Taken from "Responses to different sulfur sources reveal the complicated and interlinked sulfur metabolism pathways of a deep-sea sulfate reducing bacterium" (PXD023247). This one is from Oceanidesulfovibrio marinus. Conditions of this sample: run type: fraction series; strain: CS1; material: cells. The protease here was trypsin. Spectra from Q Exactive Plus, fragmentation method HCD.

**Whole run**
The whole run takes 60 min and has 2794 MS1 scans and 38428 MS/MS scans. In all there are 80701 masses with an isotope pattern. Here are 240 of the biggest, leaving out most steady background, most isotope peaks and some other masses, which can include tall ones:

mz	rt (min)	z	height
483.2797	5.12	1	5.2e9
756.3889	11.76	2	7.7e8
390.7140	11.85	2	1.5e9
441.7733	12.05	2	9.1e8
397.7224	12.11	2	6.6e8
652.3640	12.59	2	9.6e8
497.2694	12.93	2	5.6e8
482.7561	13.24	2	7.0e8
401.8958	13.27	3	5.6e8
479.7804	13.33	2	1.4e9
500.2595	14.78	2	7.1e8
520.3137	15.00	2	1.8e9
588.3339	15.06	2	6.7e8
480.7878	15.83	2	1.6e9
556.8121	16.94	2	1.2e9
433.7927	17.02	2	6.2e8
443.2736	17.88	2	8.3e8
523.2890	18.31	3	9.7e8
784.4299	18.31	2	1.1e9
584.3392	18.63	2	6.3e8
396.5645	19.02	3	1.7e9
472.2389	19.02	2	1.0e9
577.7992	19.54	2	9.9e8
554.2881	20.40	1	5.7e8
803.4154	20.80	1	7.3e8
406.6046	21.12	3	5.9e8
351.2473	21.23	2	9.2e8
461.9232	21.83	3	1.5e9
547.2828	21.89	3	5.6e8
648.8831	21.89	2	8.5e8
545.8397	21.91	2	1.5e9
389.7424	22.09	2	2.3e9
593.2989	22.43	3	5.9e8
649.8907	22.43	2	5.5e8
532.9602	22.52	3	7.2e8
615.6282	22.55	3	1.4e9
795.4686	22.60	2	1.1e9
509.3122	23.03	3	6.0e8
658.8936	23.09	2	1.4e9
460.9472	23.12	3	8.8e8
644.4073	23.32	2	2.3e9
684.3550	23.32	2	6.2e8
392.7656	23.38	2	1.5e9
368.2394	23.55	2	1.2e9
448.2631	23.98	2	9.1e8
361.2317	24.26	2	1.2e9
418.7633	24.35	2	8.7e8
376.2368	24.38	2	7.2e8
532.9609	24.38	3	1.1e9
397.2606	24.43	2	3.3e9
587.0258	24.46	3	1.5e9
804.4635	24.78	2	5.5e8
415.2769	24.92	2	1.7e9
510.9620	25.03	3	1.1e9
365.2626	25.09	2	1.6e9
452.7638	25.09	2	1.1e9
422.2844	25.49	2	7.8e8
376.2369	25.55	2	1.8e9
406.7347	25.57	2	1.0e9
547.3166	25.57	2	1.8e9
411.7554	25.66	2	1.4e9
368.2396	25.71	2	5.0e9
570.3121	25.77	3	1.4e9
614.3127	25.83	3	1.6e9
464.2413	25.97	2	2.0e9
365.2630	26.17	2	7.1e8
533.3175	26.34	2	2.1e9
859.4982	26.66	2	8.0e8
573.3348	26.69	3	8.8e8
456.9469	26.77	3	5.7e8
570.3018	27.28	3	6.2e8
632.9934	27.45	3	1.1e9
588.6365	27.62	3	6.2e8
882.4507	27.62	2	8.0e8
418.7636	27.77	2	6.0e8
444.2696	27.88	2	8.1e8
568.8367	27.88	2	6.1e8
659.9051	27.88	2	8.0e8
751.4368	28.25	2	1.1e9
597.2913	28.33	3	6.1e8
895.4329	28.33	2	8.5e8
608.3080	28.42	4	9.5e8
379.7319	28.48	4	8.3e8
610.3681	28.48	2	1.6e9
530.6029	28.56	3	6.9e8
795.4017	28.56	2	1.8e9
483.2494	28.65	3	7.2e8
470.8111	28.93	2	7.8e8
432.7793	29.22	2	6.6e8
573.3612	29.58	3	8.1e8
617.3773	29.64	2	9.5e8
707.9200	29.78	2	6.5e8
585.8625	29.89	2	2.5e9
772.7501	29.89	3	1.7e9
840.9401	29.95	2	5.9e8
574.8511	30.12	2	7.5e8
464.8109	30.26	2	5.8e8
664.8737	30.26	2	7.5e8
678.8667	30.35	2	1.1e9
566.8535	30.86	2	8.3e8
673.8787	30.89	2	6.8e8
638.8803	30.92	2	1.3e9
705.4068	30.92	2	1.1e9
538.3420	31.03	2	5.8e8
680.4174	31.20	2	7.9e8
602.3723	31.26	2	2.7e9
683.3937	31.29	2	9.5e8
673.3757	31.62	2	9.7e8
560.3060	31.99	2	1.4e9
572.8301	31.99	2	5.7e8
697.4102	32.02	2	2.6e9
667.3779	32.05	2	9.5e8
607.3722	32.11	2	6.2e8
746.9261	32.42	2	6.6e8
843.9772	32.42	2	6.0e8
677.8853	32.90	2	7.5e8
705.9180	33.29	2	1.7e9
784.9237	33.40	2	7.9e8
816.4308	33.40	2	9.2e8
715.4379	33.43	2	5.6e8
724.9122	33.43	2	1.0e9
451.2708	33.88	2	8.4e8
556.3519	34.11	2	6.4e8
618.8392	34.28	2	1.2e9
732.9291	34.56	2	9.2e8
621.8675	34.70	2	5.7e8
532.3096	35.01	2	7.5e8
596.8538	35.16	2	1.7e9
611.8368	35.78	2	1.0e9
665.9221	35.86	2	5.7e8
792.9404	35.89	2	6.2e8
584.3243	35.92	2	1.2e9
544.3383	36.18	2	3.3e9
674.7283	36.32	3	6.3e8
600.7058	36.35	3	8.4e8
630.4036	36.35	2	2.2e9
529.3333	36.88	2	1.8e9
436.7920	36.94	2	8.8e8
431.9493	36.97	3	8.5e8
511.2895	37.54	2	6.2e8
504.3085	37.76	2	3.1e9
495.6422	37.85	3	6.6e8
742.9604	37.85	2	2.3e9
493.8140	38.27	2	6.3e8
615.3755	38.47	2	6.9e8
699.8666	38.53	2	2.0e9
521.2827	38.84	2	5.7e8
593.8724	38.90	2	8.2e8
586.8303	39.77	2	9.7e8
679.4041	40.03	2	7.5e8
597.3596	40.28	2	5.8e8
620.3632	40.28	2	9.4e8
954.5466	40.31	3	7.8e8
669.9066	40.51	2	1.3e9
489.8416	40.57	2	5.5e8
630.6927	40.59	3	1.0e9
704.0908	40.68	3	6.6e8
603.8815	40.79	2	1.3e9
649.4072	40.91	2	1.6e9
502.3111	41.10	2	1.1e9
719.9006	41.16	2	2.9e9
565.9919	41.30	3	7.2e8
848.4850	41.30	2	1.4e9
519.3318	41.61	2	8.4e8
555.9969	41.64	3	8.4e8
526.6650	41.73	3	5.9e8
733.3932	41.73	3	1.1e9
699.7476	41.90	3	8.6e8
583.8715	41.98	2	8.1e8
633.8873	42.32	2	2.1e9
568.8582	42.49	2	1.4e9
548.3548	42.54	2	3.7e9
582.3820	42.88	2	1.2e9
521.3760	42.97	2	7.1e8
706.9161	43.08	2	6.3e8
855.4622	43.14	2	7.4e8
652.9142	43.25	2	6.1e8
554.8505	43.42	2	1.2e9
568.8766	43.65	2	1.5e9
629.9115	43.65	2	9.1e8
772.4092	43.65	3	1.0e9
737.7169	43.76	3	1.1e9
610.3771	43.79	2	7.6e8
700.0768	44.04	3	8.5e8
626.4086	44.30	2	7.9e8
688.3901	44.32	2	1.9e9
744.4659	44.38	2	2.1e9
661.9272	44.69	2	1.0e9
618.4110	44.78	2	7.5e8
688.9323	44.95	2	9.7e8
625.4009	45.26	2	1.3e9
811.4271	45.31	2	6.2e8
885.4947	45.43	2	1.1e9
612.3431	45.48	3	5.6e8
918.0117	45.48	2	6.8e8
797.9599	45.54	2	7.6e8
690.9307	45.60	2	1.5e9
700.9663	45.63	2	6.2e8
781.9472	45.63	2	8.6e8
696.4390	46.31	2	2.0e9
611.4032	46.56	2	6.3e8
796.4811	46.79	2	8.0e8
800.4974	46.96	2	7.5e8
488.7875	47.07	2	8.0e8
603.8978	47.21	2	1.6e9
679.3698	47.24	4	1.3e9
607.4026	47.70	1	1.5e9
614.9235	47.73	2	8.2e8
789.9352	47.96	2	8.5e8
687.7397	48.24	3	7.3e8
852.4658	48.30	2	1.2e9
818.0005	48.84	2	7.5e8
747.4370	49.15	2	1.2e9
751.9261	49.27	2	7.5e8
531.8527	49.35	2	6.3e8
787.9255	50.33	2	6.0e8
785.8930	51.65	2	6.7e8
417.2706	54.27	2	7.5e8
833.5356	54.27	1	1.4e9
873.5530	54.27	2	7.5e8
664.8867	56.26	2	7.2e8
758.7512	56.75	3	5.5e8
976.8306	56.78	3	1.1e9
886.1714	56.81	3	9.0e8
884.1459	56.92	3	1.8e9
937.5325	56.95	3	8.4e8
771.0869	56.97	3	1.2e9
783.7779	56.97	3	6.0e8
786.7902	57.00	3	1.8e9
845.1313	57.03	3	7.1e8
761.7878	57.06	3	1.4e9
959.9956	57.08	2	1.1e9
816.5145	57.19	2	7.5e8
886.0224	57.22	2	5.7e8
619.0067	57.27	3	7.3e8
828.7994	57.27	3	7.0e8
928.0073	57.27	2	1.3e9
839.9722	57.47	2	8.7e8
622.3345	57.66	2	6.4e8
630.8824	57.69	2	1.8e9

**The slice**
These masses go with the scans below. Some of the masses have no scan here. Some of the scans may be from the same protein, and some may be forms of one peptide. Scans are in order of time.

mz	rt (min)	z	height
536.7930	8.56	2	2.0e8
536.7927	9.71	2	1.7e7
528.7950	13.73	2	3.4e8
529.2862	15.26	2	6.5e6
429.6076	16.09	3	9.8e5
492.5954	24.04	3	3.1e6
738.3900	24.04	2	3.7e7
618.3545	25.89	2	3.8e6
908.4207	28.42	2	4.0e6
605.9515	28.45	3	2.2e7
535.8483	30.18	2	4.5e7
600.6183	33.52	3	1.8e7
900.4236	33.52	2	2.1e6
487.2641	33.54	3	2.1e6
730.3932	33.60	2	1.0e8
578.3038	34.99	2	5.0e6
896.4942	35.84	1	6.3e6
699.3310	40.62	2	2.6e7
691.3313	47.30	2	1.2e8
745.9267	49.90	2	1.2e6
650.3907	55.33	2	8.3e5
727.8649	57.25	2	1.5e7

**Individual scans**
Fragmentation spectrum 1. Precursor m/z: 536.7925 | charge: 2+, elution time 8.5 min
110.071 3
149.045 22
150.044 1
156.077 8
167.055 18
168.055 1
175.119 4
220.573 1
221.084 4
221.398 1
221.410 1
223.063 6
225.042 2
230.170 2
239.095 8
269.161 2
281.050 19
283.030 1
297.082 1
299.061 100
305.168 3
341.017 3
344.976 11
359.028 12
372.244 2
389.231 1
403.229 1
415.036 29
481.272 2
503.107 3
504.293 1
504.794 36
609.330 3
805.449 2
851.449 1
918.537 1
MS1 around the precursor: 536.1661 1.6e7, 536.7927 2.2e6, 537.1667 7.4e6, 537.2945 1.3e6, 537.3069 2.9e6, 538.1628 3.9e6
Peptide candidates:
  [TMT6plex]-AAPPNAM[Oxidation]R, 90%
Fragment assignments: 175.119 y1, 372.244 b2, 504.794 prec-64^2, 230.170 whole tag

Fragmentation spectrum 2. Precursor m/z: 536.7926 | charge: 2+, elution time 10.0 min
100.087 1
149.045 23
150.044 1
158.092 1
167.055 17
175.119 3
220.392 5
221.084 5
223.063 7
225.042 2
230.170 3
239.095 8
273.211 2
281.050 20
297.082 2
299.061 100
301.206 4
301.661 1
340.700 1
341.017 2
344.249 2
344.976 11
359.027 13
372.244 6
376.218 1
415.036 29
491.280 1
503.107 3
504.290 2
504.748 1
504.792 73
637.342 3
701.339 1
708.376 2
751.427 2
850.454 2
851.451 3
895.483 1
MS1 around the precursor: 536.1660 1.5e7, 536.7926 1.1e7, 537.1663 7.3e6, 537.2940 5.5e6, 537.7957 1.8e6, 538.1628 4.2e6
Peptide candidates:
  [TMT6plex]-AAPPNAM[Oxidation]R, 90%
Fragment assignments: 175.119 y1, 701.339 y6, 301.206 b1, 372.244 b2, 751.427 b6, 158.092 y1-17, 637.342 y6-64, 708.376 y7-64, 273.211 a1, 344.249 a2, 504.792 prec-64^2, 230.170 whole tag

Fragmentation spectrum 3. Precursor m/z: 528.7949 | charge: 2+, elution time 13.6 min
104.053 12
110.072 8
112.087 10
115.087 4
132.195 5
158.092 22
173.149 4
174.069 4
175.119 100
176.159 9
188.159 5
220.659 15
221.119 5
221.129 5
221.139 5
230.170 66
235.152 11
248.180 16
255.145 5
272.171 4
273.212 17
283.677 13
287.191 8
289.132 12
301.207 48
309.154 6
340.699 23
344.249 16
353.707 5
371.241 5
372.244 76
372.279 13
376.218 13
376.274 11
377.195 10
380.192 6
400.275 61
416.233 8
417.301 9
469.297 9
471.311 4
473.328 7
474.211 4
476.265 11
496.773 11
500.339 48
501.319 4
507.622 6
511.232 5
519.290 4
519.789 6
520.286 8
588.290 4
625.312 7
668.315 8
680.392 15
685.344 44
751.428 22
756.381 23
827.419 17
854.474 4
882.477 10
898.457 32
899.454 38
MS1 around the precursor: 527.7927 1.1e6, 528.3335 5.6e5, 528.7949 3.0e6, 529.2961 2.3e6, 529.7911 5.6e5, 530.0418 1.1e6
Relative to scan 2, the neutral mass is about 16.00 Da lighter. Recurring here: that scan's b1, b2, b6 and y1. Shifted by that mass: that scan's y6 to 685.344.
Peptide candidates:
  [TMT6plex]-AAPPNAMR, 99%
Fragment assignments: 175.119 y1, 377.195 y3, 588.290 y5, 685.344 y6, 756.381 y7, 301.207 b1, 372.244 b2, 469.297 b3, 680.392 b5, 751.428 b6, 882.477 b7, 158.092 y1-17, 289.132 y2-17, 474.211 y4-17, 668.315 y6-17, 273.212 a1, 344.249 a2, 854.474 a7, 519.789 prec-18^2, 520.286 prec-17^2, 309.154 PPN internal, 380.192 APPN internal, 511.232 PPNAM internal, 104.053 imm(M), 112.087 imm(R-17), 230.170 whole tag

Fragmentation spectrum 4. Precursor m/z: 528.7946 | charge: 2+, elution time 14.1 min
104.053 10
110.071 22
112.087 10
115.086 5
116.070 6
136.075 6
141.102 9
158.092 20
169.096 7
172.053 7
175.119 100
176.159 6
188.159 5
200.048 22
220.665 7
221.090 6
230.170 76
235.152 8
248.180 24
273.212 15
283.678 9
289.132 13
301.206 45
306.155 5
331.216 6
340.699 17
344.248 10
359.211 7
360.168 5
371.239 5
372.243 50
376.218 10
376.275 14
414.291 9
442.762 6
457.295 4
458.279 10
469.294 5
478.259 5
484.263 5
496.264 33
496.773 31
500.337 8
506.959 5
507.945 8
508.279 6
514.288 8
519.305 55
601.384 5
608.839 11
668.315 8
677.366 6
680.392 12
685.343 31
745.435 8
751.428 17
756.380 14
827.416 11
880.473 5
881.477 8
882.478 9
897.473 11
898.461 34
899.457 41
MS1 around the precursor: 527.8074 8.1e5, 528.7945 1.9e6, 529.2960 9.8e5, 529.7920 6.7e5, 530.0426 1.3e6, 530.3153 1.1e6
The same precursor as scan 3. The peaks in common include that scan's b1, b2, b3, b5, b6, y1, y6 and y7.
Peptide candidates:
  [TMT6plex]-AAPPNAMR, 99%
Fragment assignments: 175.119 y1, 306.155 y2, 685.343 y6, 756.380 y7, 301.206 b1, 372.243 b2, 469.294 b3, 680.392 b5, 751.428 b6, 158.092 y1-17, 289.132 y2-17, 360.168 y3-17, 668.315 y6-17, 273.212 a1, 344.248 a2, 104.053 imm(M), 112.087 imm(R-17), 230.170 whole tag

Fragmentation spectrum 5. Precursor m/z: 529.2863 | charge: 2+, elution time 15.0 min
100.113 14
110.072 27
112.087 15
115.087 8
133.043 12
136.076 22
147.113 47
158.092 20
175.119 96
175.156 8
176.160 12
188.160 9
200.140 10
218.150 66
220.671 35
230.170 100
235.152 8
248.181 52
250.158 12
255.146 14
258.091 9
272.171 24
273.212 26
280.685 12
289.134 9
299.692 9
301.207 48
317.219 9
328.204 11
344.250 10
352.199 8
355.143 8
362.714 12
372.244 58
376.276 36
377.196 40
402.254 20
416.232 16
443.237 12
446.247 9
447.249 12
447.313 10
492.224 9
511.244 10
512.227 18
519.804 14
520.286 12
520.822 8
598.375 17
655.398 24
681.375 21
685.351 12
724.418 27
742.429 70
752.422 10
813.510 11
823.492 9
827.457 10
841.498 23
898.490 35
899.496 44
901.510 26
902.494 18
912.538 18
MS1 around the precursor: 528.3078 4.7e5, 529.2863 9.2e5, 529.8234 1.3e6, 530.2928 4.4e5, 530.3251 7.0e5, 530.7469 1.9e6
Relative to scan 3, this peptide measures about 0.98 Da heavier. The peaks in common include that scan's b1, b2, y1 and y3. Shifted by that mass: scan 3's b5 to 681.375.
Peptide candidates:
  [TMT6plex]-AAPPN[Deamidated]AMR, 99%
Fragment assignments: 175.119 y1, 377.196 y3, 492.224 y4, 301.207 b1, 372.244 b2, 681.375 b5, 158.092 y1-17, 289.134 y2-17, 273.212 a1, 344.250 a2, 520.286 prec-18^2, 112.087 imm(R-17), 230.170 whole tag

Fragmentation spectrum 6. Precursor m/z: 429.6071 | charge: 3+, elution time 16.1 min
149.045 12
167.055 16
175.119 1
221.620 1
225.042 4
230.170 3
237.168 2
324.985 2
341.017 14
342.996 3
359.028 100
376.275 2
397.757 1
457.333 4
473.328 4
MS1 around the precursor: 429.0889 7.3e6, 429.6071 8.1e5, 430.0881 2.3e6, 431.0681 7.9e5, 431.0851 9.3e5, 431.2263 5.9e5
Peptide candidates:
  K[TMT6plex]VIEDPK[TMT6plex], 50%
Fragment assignments: 376.275 y1, 473.328 y2, 237.168 y2^2, 457.333 b2, 230.170 whole tag

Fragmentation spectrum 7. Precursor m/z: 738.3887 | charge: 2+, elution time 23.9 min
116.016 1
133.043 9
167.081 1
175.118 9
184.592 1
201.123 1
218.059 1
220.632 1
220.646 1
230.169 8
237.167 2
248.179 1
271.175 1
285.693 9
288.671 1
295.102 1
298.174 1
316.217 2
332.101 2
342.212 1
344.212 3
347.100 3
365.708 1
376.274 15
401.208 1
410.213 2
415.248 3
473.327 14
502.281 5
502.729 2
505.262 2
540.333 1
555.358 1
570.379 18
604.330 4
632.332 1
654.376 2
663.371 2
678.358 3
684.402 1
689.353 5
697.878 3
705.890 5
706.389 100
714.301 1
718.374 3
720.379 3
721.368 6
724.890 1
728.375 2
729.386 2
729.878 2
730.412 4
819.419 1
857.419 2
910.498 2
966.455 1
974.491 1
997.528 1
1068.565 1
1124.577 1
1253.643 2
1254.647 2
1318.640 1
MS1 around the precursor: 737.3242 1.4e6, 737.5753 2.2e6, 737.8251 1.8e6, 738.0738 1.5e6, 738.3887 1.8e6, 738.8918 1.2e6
Peptide candidates:
  [TMT6plex]-NASPEEM[Oxidation]IAIR, 90%
Fragment assignments: 175.118 y1, 974.491 y8, 344.212 b1, 415.248 b2, 502.281 b3, 728.375 b5, 857.419 b6, 271.175 y2-17, 342.212 y3-17, 555.358 y5-64, 684.402 y6-64, 910.498 y8-64, 997.528 y9-64, 1068.565 y10-64, 1124.577 b9-64, 316.217 a1, 706.389 prec-64^2, 729.386 prec-18^2, 729.878 prec-17^2, 230.169 whole tag
Another precursor seems to contribute: [TMT6plex]-M[Oxidation]QVNTM[Oxidation]DC[Carbamidomethyl]QGC[Carbamidomethyl]GNC[Carbamidomethyl]ADIC[Carbamidomethyl]PPK[TMT6plex]/4 at m/z 737.32, with 376.274 y1, 473.327 y2, 505.262 b2, 570.379 y3, 604.330 b3, 718.374 b4, 730.412 y4, 819.419 b5, 966.455 b6

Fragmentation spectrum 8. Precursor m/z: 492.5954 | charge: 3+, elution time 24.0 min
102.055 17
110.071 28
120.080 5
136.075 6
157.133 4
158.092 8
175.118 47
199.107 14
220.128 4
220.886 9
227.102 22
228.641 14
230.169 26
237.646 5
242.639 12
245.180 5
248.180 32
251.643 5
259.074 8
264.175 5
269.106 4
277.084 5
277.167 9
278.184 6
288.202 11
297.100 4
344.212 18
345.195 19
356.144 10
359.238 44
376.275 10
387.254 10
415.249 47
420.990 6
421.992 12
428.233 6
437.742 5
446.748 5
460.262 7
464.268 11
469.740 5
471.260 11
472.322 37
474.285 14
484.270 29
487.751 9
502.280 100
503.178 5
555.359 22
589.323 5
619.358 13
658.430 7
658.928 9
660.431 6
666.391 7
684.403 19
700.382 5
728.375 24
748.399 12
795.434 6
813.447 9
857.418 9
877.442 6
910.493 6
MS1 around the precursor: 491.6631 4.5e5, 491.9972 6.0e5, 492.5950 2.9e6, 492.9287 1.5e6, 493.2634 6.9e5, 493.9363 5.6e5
Same neutral mass as scan 7, at another charge and at about the same time. Shared peaks include that scan's b1, b2, b3, b5, b6 and y1.
Peptide candidates:
  [TMT6plex]-NASPEEM[Oxidation]IAIR, 99%
Fragment assignments: 175.118 y1, 288.202 y2, 359.238 y3, 472.322 y4, 619.358 y5, 748.399 y6, 877.442 y7, 487.751 y8^2, 344.212 b1, 415.249 b2, 502.280 b3, 728.375 b5, 857.418 b6, 158.092 y1-17, 555.359 y5-64, 684.403 y6-64, 813.447 y7-64, 910.493 y8-64, 484.270 b3-18, 387.254 a2, 474.285 a3, 700.382 a5, 471.260 prec-64^3, 199.107 PE-28 internal, 227.102 PE internal, 259.074 EM[Oxidation]-18 internal, 277.084 EM[Oxidation] internal, 356.144 PEE internal, 503.178 PEEM[Oxidation] internal, 102.055 imm(E), 230.169 whole tag

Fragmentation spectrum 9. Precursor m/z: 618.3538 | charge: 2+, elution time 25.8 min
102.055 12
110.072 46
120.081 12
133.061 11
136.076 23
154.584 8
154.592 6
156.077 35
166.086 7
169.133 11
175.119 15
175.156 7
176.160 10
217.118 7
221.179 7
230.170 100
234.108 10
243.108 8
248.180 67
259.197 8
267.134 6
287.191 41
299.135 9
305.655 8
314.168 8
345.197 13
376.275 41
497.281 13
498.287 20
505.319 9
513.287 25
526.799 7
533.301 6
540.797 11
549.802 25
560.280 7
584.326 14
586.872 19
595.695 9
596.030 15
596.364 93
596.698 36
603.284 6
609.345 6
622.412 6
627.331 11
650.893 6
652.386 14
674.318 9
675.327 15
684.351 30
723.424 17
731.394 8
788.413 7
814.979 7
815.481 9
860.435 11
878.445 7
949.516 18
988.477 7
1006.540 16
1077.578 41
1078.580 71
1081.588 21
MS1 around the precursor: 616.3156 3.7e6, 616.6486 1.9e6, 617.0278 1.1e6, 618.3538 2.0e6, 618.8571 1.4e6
Peptide candidates:
  [TMT6plex]-GPEAFEK[TMT6plex], 99%
Fragment assignments: 376.275 y1, 505.319 y2, 652.386 y3, 723.424 y4, 949.516 y6, 287.191 b1, 513.287 b3, 584.326 b4, 731.394 b5, 860.435 b6, 259.197 a1, 609.345 prec-18^2, 102.055 imm(E), 120.081 imm(F), 230.170 whole tag

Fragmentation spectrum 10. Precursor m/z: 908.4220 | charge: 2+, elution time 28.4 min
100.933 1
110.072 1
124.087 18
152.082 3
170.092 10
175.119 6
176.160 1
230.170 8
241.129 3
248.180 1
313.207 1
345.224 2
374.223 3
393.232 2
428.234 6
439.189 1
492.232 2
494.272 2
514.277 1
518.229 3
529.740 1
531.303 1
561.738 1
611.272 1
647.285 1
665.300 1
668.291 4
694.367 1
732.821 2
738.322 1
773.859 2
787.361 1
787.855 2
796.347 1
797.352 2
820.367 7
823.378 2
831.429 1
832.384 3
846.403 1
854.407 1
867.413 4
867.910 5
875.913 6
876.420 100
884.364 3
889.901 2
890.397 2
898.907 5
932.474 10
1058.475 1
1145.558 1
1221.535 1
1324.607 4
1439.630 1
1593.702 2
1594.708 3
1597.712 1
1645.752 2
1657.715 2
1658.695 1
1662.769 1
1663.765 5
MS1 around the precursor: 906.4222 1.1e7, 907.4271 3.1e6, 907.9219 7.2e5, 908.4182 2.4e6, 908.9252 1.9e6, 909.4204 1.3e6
Peptide candidates:
  [TMT6plex]-M[Oxidation]DNYDTHYWGLR, 90%
Fragment assignments: 175.119 y1, 345.224 y3, 531.303 y4, 694.367 y5, 831.429 y6, 932.474 y7, 1324.607 y10, 1439.630 y11, 492.232 b2, 884.364 b5, 561.738 b7^2, 514.277 y4-17, 428.234 b2-64, 820.367 b5-64, 1058.475 b7-64, 1221.535 b8-64, 876.420 prec-64^2, 110.072 imm(H), 230.170 whole tag

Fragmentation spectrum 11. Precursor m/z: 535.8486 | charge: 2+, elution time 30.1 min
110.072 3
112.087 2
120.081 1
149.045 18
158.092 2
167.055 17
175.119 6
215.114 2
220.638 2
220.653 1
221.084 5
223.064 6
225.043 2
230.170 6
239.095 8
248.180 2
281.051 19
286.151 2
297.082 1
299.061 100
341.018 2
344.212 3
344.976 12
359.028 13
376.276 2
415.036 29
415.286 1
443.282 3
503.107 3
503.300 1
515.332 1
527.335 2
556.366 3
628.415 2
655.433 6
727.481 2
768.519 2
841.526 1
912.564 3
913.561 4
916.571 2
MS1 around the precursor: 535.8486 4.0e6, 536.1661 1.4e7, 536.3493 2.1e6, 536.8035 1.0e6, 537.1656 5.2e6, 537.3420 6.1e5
Peptide candidates:
  [TMT6plex]-NVIVIAGR, 90%
Fragment assignments: 175.119 y1, 515.332 y5, 628.415 y6, 727.481 y7, 344.212 b1, 443.282 b2, 556.366 b3, 655.433 b4, 768.519 b5, 158.092 y1-17, 215.114 y2-17, 286.151 y3-17, 415.286 a2, 527.335 prec-17^2, 112.087 imm(R-17), 230.170 whole tag

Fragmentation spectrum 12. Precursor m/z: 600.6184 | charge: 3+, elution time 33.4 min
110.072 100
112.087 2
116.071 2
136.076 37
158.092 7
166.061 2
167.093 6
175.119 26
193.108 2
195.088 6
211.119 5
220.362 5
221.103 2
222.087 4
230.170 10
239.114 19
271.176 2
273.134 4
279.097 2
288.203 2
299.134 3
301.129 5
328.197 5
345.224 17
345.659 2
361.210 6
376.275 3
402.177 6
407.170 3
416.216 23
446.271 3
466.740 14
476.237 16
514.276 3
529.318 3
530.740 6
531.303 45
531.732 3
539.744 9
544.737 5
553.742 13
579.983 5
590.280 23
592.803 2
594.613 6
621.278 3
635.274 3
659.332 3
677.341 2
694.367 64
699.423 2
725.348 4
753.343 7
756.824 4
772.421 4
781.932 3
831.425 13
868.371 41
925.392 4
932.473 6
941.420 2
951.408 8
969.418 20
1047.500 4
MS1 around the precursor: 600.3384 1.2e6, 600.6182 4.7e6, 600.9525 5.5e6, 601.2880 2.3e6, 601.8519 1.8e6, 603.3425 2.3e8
Relative to scan 10, this peptide measures about 16.00 Da lighter. The peaks in common include that scan's y1, y3, y4, y5, y6 and y7. Moved by the same mass, divided by the ion's charge: scan 10's b2 to 476.237, b5 to 868.371, b7^2 to 553.742.
Peptide candidates:
  [TMT6plex]-MDNYDTHYWGLR, 99%
Fragment assignments: 175.119 y1, 288.203 y2, 345.224 y3, 531.303 y4, 694.367 y5, 831.425 y6, 416.216 y6^2, 932.473 y7, 466.740 y7^2, 1047.500 y8, 361.210 b1, 476.237 b2, 590.280 b3, 753.343 b4, 868.371 b5, 969.418 b6, 553.742 b7^2, 635.274 b8^2, 756.824 b10^2, 158.092 y1-17, 271.176 y2-17, 328.197 y3-17, 514.276 y4-17, 677.341 y5-17, 951.408 b6-18, 544.737 b7-18^2, 725.348 a4, 941.420 a6, 594.613 prec-18^3, 211.119 TH-28 internal, 221.103 TH-18 internal, 239.114 TH internal, 273.134 HY-28 internal, 279.097 YD internal, 301.129 HY internal, 402.177 THY internal, 407.170 YWG internal, 110.072 imm(H), 112.087 imm(R-17), 136.076 imm(Y), 230.170 whole tag

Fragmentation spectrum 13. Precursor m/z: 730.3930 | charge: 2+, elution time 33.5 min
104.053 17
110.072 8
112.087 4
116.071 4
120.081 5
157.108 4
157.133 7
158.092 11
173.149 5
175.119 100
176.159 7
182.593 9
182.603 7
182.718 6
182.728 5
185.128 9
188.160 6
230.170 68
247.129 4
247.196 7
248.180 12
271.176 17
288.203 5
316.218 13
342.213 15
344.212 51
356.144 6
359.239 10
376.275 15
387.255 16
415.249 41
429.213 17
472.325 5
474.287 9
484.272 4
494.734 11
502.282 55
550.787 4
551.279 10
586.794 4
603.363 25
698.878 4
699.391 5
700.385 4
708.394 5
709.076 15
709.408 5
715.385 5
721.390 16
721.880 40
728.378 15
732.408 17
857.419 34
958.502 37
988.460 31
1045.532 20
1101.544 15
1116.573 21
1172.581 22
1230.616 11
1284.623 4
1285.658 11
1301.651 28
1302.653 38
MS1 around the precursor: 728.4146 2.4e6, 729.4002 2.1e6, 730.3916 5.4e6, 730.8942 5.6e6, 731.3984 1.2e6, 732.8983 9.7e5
Relative to scan 7, the neutral mass is about 15.99 Da lighter. Recurring here: scan 7's b1, b2, b3, b5, b6 and y1. Shifted by that mass: scan 7's y8 to 958.502.
Peptide candidates:
  [TMT6plex]-NASPEEMIAIR, 99%
Fragment assignments: 175.119 y1, 288.203 y2, 359.239 y3, 472.325 y4, 603.363 y5, 732.408 y6, 958.502 y8, 1045.532 y9, 1116.573 y10, 344.212 b1, 415.249 b2, 502.282 b3, 728.378 b5, 857.419 b6, 988.460 b7, 1101.544 b8, 1172.581 b9, 1285.658 b10, 157.108 y1-18, 158.092 y1-17, 271.176 y2-17, 342.213 y3-17, 715.385 y6-17, 484.272 b3-18, 316.218 a1, 387.255 a2, 474.287 a3, 700.385 a5, 721.390 prec-18^2, 721.880 prec-17^2, 157.133 IA-28 internal, 185.128 IA internal, 356.144 PEE internal, 104.053 imm(M), 112.087 imm(R-17), 230.170 whole tag

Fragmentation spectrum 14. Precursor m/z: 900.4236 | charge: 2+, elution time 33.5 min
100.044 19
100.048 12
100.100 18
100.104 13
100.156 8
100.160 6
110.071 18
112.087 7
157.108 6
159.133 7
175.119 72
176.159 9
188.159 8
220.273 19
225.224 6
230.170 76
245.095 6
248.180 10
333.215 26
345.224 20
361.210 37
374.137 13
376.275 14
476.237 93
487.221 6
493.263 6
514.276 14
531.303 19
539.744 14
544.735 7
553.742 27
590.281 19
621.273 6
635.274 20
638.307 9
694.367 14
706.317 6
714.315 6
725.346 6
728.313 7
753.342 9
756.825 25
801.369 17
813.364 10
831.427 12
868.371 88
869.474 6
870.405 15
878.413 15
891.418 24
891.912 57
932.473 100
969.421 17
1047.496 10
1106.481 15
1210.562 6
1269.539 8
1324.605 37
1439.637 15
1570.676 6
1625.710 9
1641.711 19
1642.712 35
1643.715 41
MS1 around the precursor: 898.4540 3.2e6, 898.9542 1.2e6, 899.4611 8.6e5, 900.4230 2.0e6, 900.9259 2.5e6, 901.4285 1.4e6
Same neutral mass as scan 12, at another charge and at about the same time. Recurring here: that scan's b10^2, y1, y3, y4, y5, y6, y7 and y8.
Peptide candidates:
  [TMT6plex]-MDNYDTHYWGLR, 99%
Fragment assignments: 175.119 y1, 345.224 y3, 531.303 y4, 694.367 y5, 831.427 y6, 932.473 y7, 1047.496 y8, 1210.562 y9, 1324.605 y10, 1439.637 y11, 361.210 b1, 476.237 b2, 590.281 b3, 753.342 b4, 868.371 b5, 969.421 b6, 1106.481 b7, 553.742 b7^2, 1269.539 b8, 635.274 b8^2, 728.313 b9^2, 756.825 b10^2, 1625.710 b11, 813.364 b11^2, 157.108 y1-18, 514.276 y4-17, 544.735 b7-18^2, 333.215 a1, 725.346 a4, 891.418 prec-18^2, 891.912 prec-17^2, 110.071 imm(H), 112.087 imm(R-17), 230.170 whole tag

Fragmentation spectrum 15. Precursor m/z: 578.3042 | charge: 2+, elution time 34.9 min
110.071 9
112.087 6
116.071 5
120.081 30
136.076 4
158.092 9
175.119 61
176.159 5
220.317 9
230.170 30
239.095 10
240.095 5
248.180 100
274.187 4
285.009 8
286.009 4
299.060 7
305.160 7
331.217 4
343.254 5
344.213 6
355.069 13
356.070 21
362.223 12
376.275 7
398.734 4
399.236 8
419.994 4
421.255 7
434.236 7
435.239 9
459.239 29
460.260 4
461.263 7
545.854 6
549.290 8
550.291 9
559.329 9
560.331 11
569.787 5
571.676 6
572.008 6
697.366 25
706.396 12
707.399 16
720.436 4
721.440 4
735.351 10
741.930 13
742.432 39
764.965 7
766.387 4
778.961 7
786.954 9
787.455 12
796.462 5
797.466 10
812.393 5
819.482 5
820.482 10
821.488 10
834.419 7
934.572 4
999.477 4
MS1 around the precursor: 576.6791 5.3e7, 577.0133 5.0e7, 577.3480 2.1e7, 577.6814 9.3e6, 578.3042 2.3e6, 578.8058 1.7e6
Peptide candidates:
  [TMT6plex]-NN[Deamidated]FEVFR, 99%
Fragment assignments: 175.119 y1, 421.255 y3, 697.366 y5, 812.393 y6, 344.213 b1, 459.239 b2, 735.351 b4, 834.419 b5, 158.092 y1-17, 305.160 y2-17, 569.787 prec-17^2, 112.087 imm(R-17), 120.081 imm(F), 230.170 whole tag

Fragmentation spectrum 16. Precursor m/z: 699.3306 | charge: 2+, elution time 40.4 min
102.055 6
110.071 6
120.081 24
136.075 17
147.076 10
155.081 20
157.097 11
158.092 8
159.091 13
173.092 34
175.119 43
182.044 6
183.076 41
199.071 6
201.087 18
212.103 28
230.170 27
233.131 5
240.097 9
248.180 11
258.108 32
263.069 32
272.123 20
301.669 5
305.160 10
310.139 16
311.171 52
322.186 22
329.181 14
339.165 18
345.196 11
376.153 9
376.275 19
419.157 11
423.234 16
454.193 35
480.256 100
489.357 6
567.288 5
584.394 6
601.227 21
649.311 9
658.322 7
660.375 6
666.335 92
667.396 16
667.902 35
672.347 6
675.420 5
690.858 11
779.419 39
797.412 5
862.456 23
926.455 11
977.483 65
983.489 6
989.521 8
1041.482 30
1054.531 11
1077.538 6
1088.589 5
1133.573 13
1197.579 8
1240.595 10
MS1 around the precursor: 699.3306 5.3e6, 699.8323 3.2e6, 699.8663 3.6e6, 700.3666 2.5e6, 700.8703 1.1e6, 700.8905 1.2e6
Peptide candidates:
  EAGVDM[Oxidation]LWGTFR, 99%
Fragment assignments: 175.119 y1, 322.186 y2, 423.234 y3, 480.256 y4, 666.335 y5, 779.419 y6, 926.455 y7, 1041.482 y8, 1197.579 y10, 201.087 b2, 258.108 b3, 158.092 y1-17, 305.160 y2-17, 649.311 y5-17, 862.456 y7-64, 977.483 y8-64, 1133.573 y10-64, 183.076 b2-18, 240.097 b3-18, 339.165 b4-18, 454.193 b5-18, 601.227 b6-18, 102.055 a1, 173.092 a2, 157.097 GV internal, 263.069 DM[Oxidation] internal, 272.123 GVD internal, 376.153 DM[Oxidation]L internal, 419.157 GVDM[Oxidation] internal, 120.081 imm(F), 159.091 imm(W)

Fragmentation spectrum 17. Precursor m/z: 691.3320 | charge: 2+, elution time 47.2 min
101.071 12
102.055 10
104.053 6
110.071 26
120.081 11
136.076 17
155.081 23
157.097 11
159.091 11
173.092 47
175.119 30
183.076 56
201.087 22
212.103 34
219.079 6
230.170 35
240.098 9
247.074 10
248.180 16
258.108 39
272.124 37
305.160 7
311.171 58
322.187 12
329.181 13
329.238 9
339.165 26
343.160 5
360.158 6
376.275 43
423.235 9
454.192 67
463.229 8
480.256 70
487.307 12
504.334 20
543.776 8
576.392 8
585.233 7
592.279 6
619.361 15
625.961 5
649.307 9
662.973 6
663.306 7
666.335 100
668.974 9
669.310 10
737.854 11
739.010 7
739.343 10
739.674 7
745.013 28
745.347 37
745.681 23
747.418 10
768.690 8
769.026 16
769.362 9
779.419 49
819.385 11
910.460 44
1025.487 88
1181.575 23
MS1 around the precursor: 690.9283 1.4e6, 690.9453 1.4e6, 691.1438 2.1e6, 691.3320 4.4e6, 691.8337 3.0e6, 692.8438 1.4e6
Compared with scan 16, this peptide measures about 16.00 Da lighter. The peaks in common include scan 16's b2, b3, y1, y2, y3, y4, y5 and y6. Shifted by that mass: that scan's y7 to 910.460, y8 to 1025.487, y10 to 1181.575.
Peptide candidates:
  EAGVDMLWGTFR, 99%
Fragment assignments: 175.119 y1, 322.187 y2, 423.235 y3, 480.256 y4, 666.335 y5, 779.419 y6, 910.460 y7, 1025.487 y8, 1181.575 y10, 201.087 b2, 258.108 b3, 305.160 y2-17, 463.229 y4-17, 649.307 y5-17, 183.076 b2-18, 240.098 b3-18, 339.165 b4-18, 454.192 b5-18, 585.233 b6-18, 102.055 a1, 173.092 a2, 157.097 GV internal, 219.079 DM-28 internal, 247.074 DM internal, 272.124 GVD internal, 343.160 AGVD internal, 360.158 DML internal, 104.053 imm(M), 120.081 imm(F), 159.091 imm(W)

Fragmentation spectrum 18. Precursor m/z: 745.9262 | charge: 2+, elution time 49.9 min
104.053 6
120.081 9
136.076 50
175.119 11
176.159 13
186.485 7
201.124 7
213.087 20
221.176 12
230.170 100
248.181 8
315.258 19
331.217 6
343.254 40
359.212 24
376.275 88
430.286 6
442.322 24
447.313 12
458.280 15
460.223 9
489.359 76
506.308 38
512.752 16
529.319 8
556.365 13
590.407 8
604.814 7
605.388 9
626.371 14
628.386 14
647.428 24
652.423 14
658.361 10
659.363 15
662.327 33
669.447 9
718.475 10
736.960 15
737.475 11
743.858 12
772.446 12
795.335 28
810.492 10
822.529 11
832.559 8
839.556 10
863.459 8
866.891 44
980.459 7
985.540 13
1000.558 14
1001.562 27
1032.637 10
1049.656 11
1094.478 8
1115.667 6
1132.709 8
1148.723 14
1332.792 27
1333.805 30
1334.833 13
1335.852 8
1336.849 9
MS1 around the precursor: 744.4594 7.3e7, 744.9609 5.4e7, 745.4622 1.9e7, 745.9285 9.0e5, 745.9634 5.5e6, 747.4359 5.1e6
Peptide candidates:
  [TMT6plex]-LVADIEDALFR, 90%
Fragment assignments: 175.119 y1, 506.308 y4, 863.459 y7, 343.254 b1, 442.322 b2, 628.386 b4, 985.540 b7, 315.258 a1, 120.081 imm(F), 230.170 whole tag

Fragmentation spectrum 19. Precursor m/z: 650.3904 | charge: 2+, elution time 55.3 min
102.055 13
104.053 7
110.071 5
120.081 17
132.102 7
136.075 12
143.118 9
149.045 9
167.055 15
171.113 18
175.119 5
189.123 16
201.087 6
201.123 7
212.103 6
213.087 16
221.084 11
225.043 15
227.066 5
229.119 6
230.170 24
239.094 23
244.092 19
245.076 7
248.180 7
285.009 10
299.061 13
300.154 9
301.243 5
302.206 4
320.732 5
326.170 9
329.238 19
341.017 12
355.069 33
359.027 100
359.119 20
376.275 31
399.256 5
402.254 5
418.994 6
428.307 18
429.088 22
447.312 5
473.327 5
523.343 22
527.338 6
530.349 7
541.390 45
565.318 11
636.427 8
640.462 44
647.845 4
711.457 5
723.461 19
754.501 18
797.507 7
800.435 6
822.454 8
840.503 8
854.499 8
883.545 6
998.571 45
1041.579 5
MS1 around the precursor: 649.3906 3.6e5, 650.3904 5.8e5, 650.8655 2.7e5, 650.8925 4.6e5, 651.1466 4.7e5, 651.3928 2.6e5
Peptide candidates:
  [TMT6plex]-VVLVNEDLGL, 99%
Fragment assignments: 132.102 y1, 189.123 y2, 302.206 y3, 329.238 b1, 428.307 b2, 541.390 b3, 640.462 b4, 754.501 b5, 883.545 b6, 998.571 b7, 171.113 y2-18, 301.243 a1, 359.119 NED internal, 102.055 imm(E), 230.170 whole tag

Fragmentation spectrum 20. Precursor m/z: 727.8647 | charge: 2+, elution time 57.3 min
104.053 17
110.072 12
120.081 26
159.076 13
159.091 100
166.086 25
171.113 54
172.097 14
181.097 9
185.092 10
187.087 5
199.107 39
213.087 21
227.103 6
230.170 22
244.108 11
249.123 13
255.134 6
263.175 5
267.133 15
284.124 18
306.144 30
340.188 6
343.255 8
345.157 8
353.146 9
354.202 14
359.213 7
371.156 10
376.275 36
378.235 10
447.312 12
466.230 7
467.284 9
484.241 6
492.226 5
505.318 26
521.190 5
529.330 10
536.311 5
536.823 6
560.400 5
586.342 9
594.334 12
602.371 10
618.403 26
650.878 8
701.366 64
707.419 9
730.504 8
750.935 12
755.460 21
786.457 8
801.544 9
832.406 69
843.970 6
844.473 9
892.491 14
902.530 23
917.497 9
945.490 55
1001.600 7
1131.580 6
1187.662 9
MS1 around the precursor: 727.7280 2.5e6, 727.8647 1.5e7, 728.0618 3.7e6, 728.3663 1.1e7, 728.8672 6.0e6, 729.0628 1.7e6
Peptide candidates:
  [TMT6plex]-EAGVDMLWGTF, 99%
Fragment assignments: 166.086 y1, 267.133 y2, 359.213 b1, 586.342 b4, 701.366 b5, 832.406 b6, 945.490 b7, 1131.580 b8, 249.123 y2-18, 306.144 y3-18, 492.226 y4-18, 917.497 a7, 159.076 GT internal, 244.108 WG internal, 345.157 WGT internal, 104.053 imm(M), 120.081 imm(F), 159.091 imm(W), 230.170 whole tag

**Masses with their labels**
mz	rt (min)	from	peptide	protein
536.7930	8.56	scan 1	[TMT6plex]-AAPPNAM[Oxidation]R	Lactate utilization protein (A0ABX6NFD5)
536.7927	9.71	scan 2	[TMT6plex]-AAPPNAM[Oxidation]R	Lactate utilization protein (A0ABX6NFD5)
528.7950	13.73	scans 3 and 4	[TMT6plex]-AAPPNAMR	Lactate utilization protein (A0ABX6NFD5)
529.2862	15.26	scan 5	[TMT6plex]-AAPPN[Deamidated]AMR	Lactate utilization protein (A0ABX6NFD5)
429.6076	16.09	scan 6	K[TMT6plex]VIEDPK[TMT6plex] (uncertain)	Tripartite tricarboxylate transporter substrate binding protein (A0A6P1ZQS4), if the peptide is right
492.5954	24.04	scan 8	[TMT6plex]-NASPEEM[Oxidation]IAIR	Lactate utilization protein (A0ABX6NFD5)
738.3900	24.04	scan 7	[TMT6plex]-NASPEEM[Oxidation]IAIR	Lactate utilization protein (A0ABX6NFD5)
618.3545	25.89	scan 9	[TMT6plex]-GPEAFEK[TMT6plex]	Tripartite tricarboxylate transporter substrate binding protein (A0A6P1ZQS4)
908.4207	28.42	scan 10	[TMT6plex]-M[Oxidation]DNYDTHYWGLR	Lactate utilization protein (A0ABX6NFD5)
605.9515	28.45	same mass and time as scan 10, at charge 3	[TMT6plex]-M[Oxidation]DNYDTHYWGLR	Lactate utilization protein (A0ABX6NFD5)
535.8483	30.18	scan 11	[TMT6plex]-NVIVIAGR	Lactate utilization protein (A0ABX6NFD5)
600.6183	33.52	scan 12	[TMT6plex]-MDNYDTHYWGLR	Lactate utilization protein (A0ABX6NFD5)
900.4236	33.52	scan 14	[TMT6plex]-MDNYDTHYWGLR	Lactate utilization protein (A0ABX6NFD5)
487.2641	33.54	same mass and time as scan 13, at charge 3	[TMT6plex]-NASPEEMIAIR	Lactate utilization protein (A0ABX6NFD5)
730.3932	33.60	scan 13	[TMT6plex]-NASPEEMIAIR	Lactate utilization protein (A0ABX6NFD5)
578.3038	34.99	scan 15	[TMT6plex]-NN[Deamidated]FEVFR	Lactate utilization protein (A0ABX6NFD5)
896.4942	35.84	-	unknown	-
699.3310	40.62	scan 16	EAGVDM[Oxidation]LWGTFR	Tripartite tricarboxylate transporter substrate binding protein (A0A6P1ZQS4)
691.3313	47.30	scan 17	EAGVDMLWGTFR	Tripartite tricarboxylate transporter substrate binding protein (A0A6P1ZQS4)
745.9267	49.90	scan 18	[TMT6plex]-LVADIEDALFR	Lactate utilization protein (A0ABX6NFD5)
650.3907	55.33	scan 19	[TMT6plex]-VVLVNEDLGL	Lactate utilization protein (A0ABX6NFD5)
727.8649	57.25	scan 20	[TMT6plex]-EAGVDMLWGTF	Tripartite tricarboxylate transporter substrate binding protein (A0A6P1ZQS4)

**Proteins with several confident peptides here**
- Scans 1, 2, 3, 4, 5, 7, 8, 10, 11, 12, 13, 14, 15, 18 and 19: 7 peptides of Lactate utilization protein (E8L03_04905, A0ABX6NFD5). These scans cover residues 1-12, 23-29, 85-95, 136-143, 146-156, 161-168 and 208-217 of its 217 residues.
- Scans 9, 16, 17 and 20: 3 peptides of Tripartite tricarboxylate transporter substrate binding protein (DQK91_02585, A0A6P1ZQS4). These scans cover residues 237-248 and 292-298 of its 316 residues. Scan 6 may belong here too.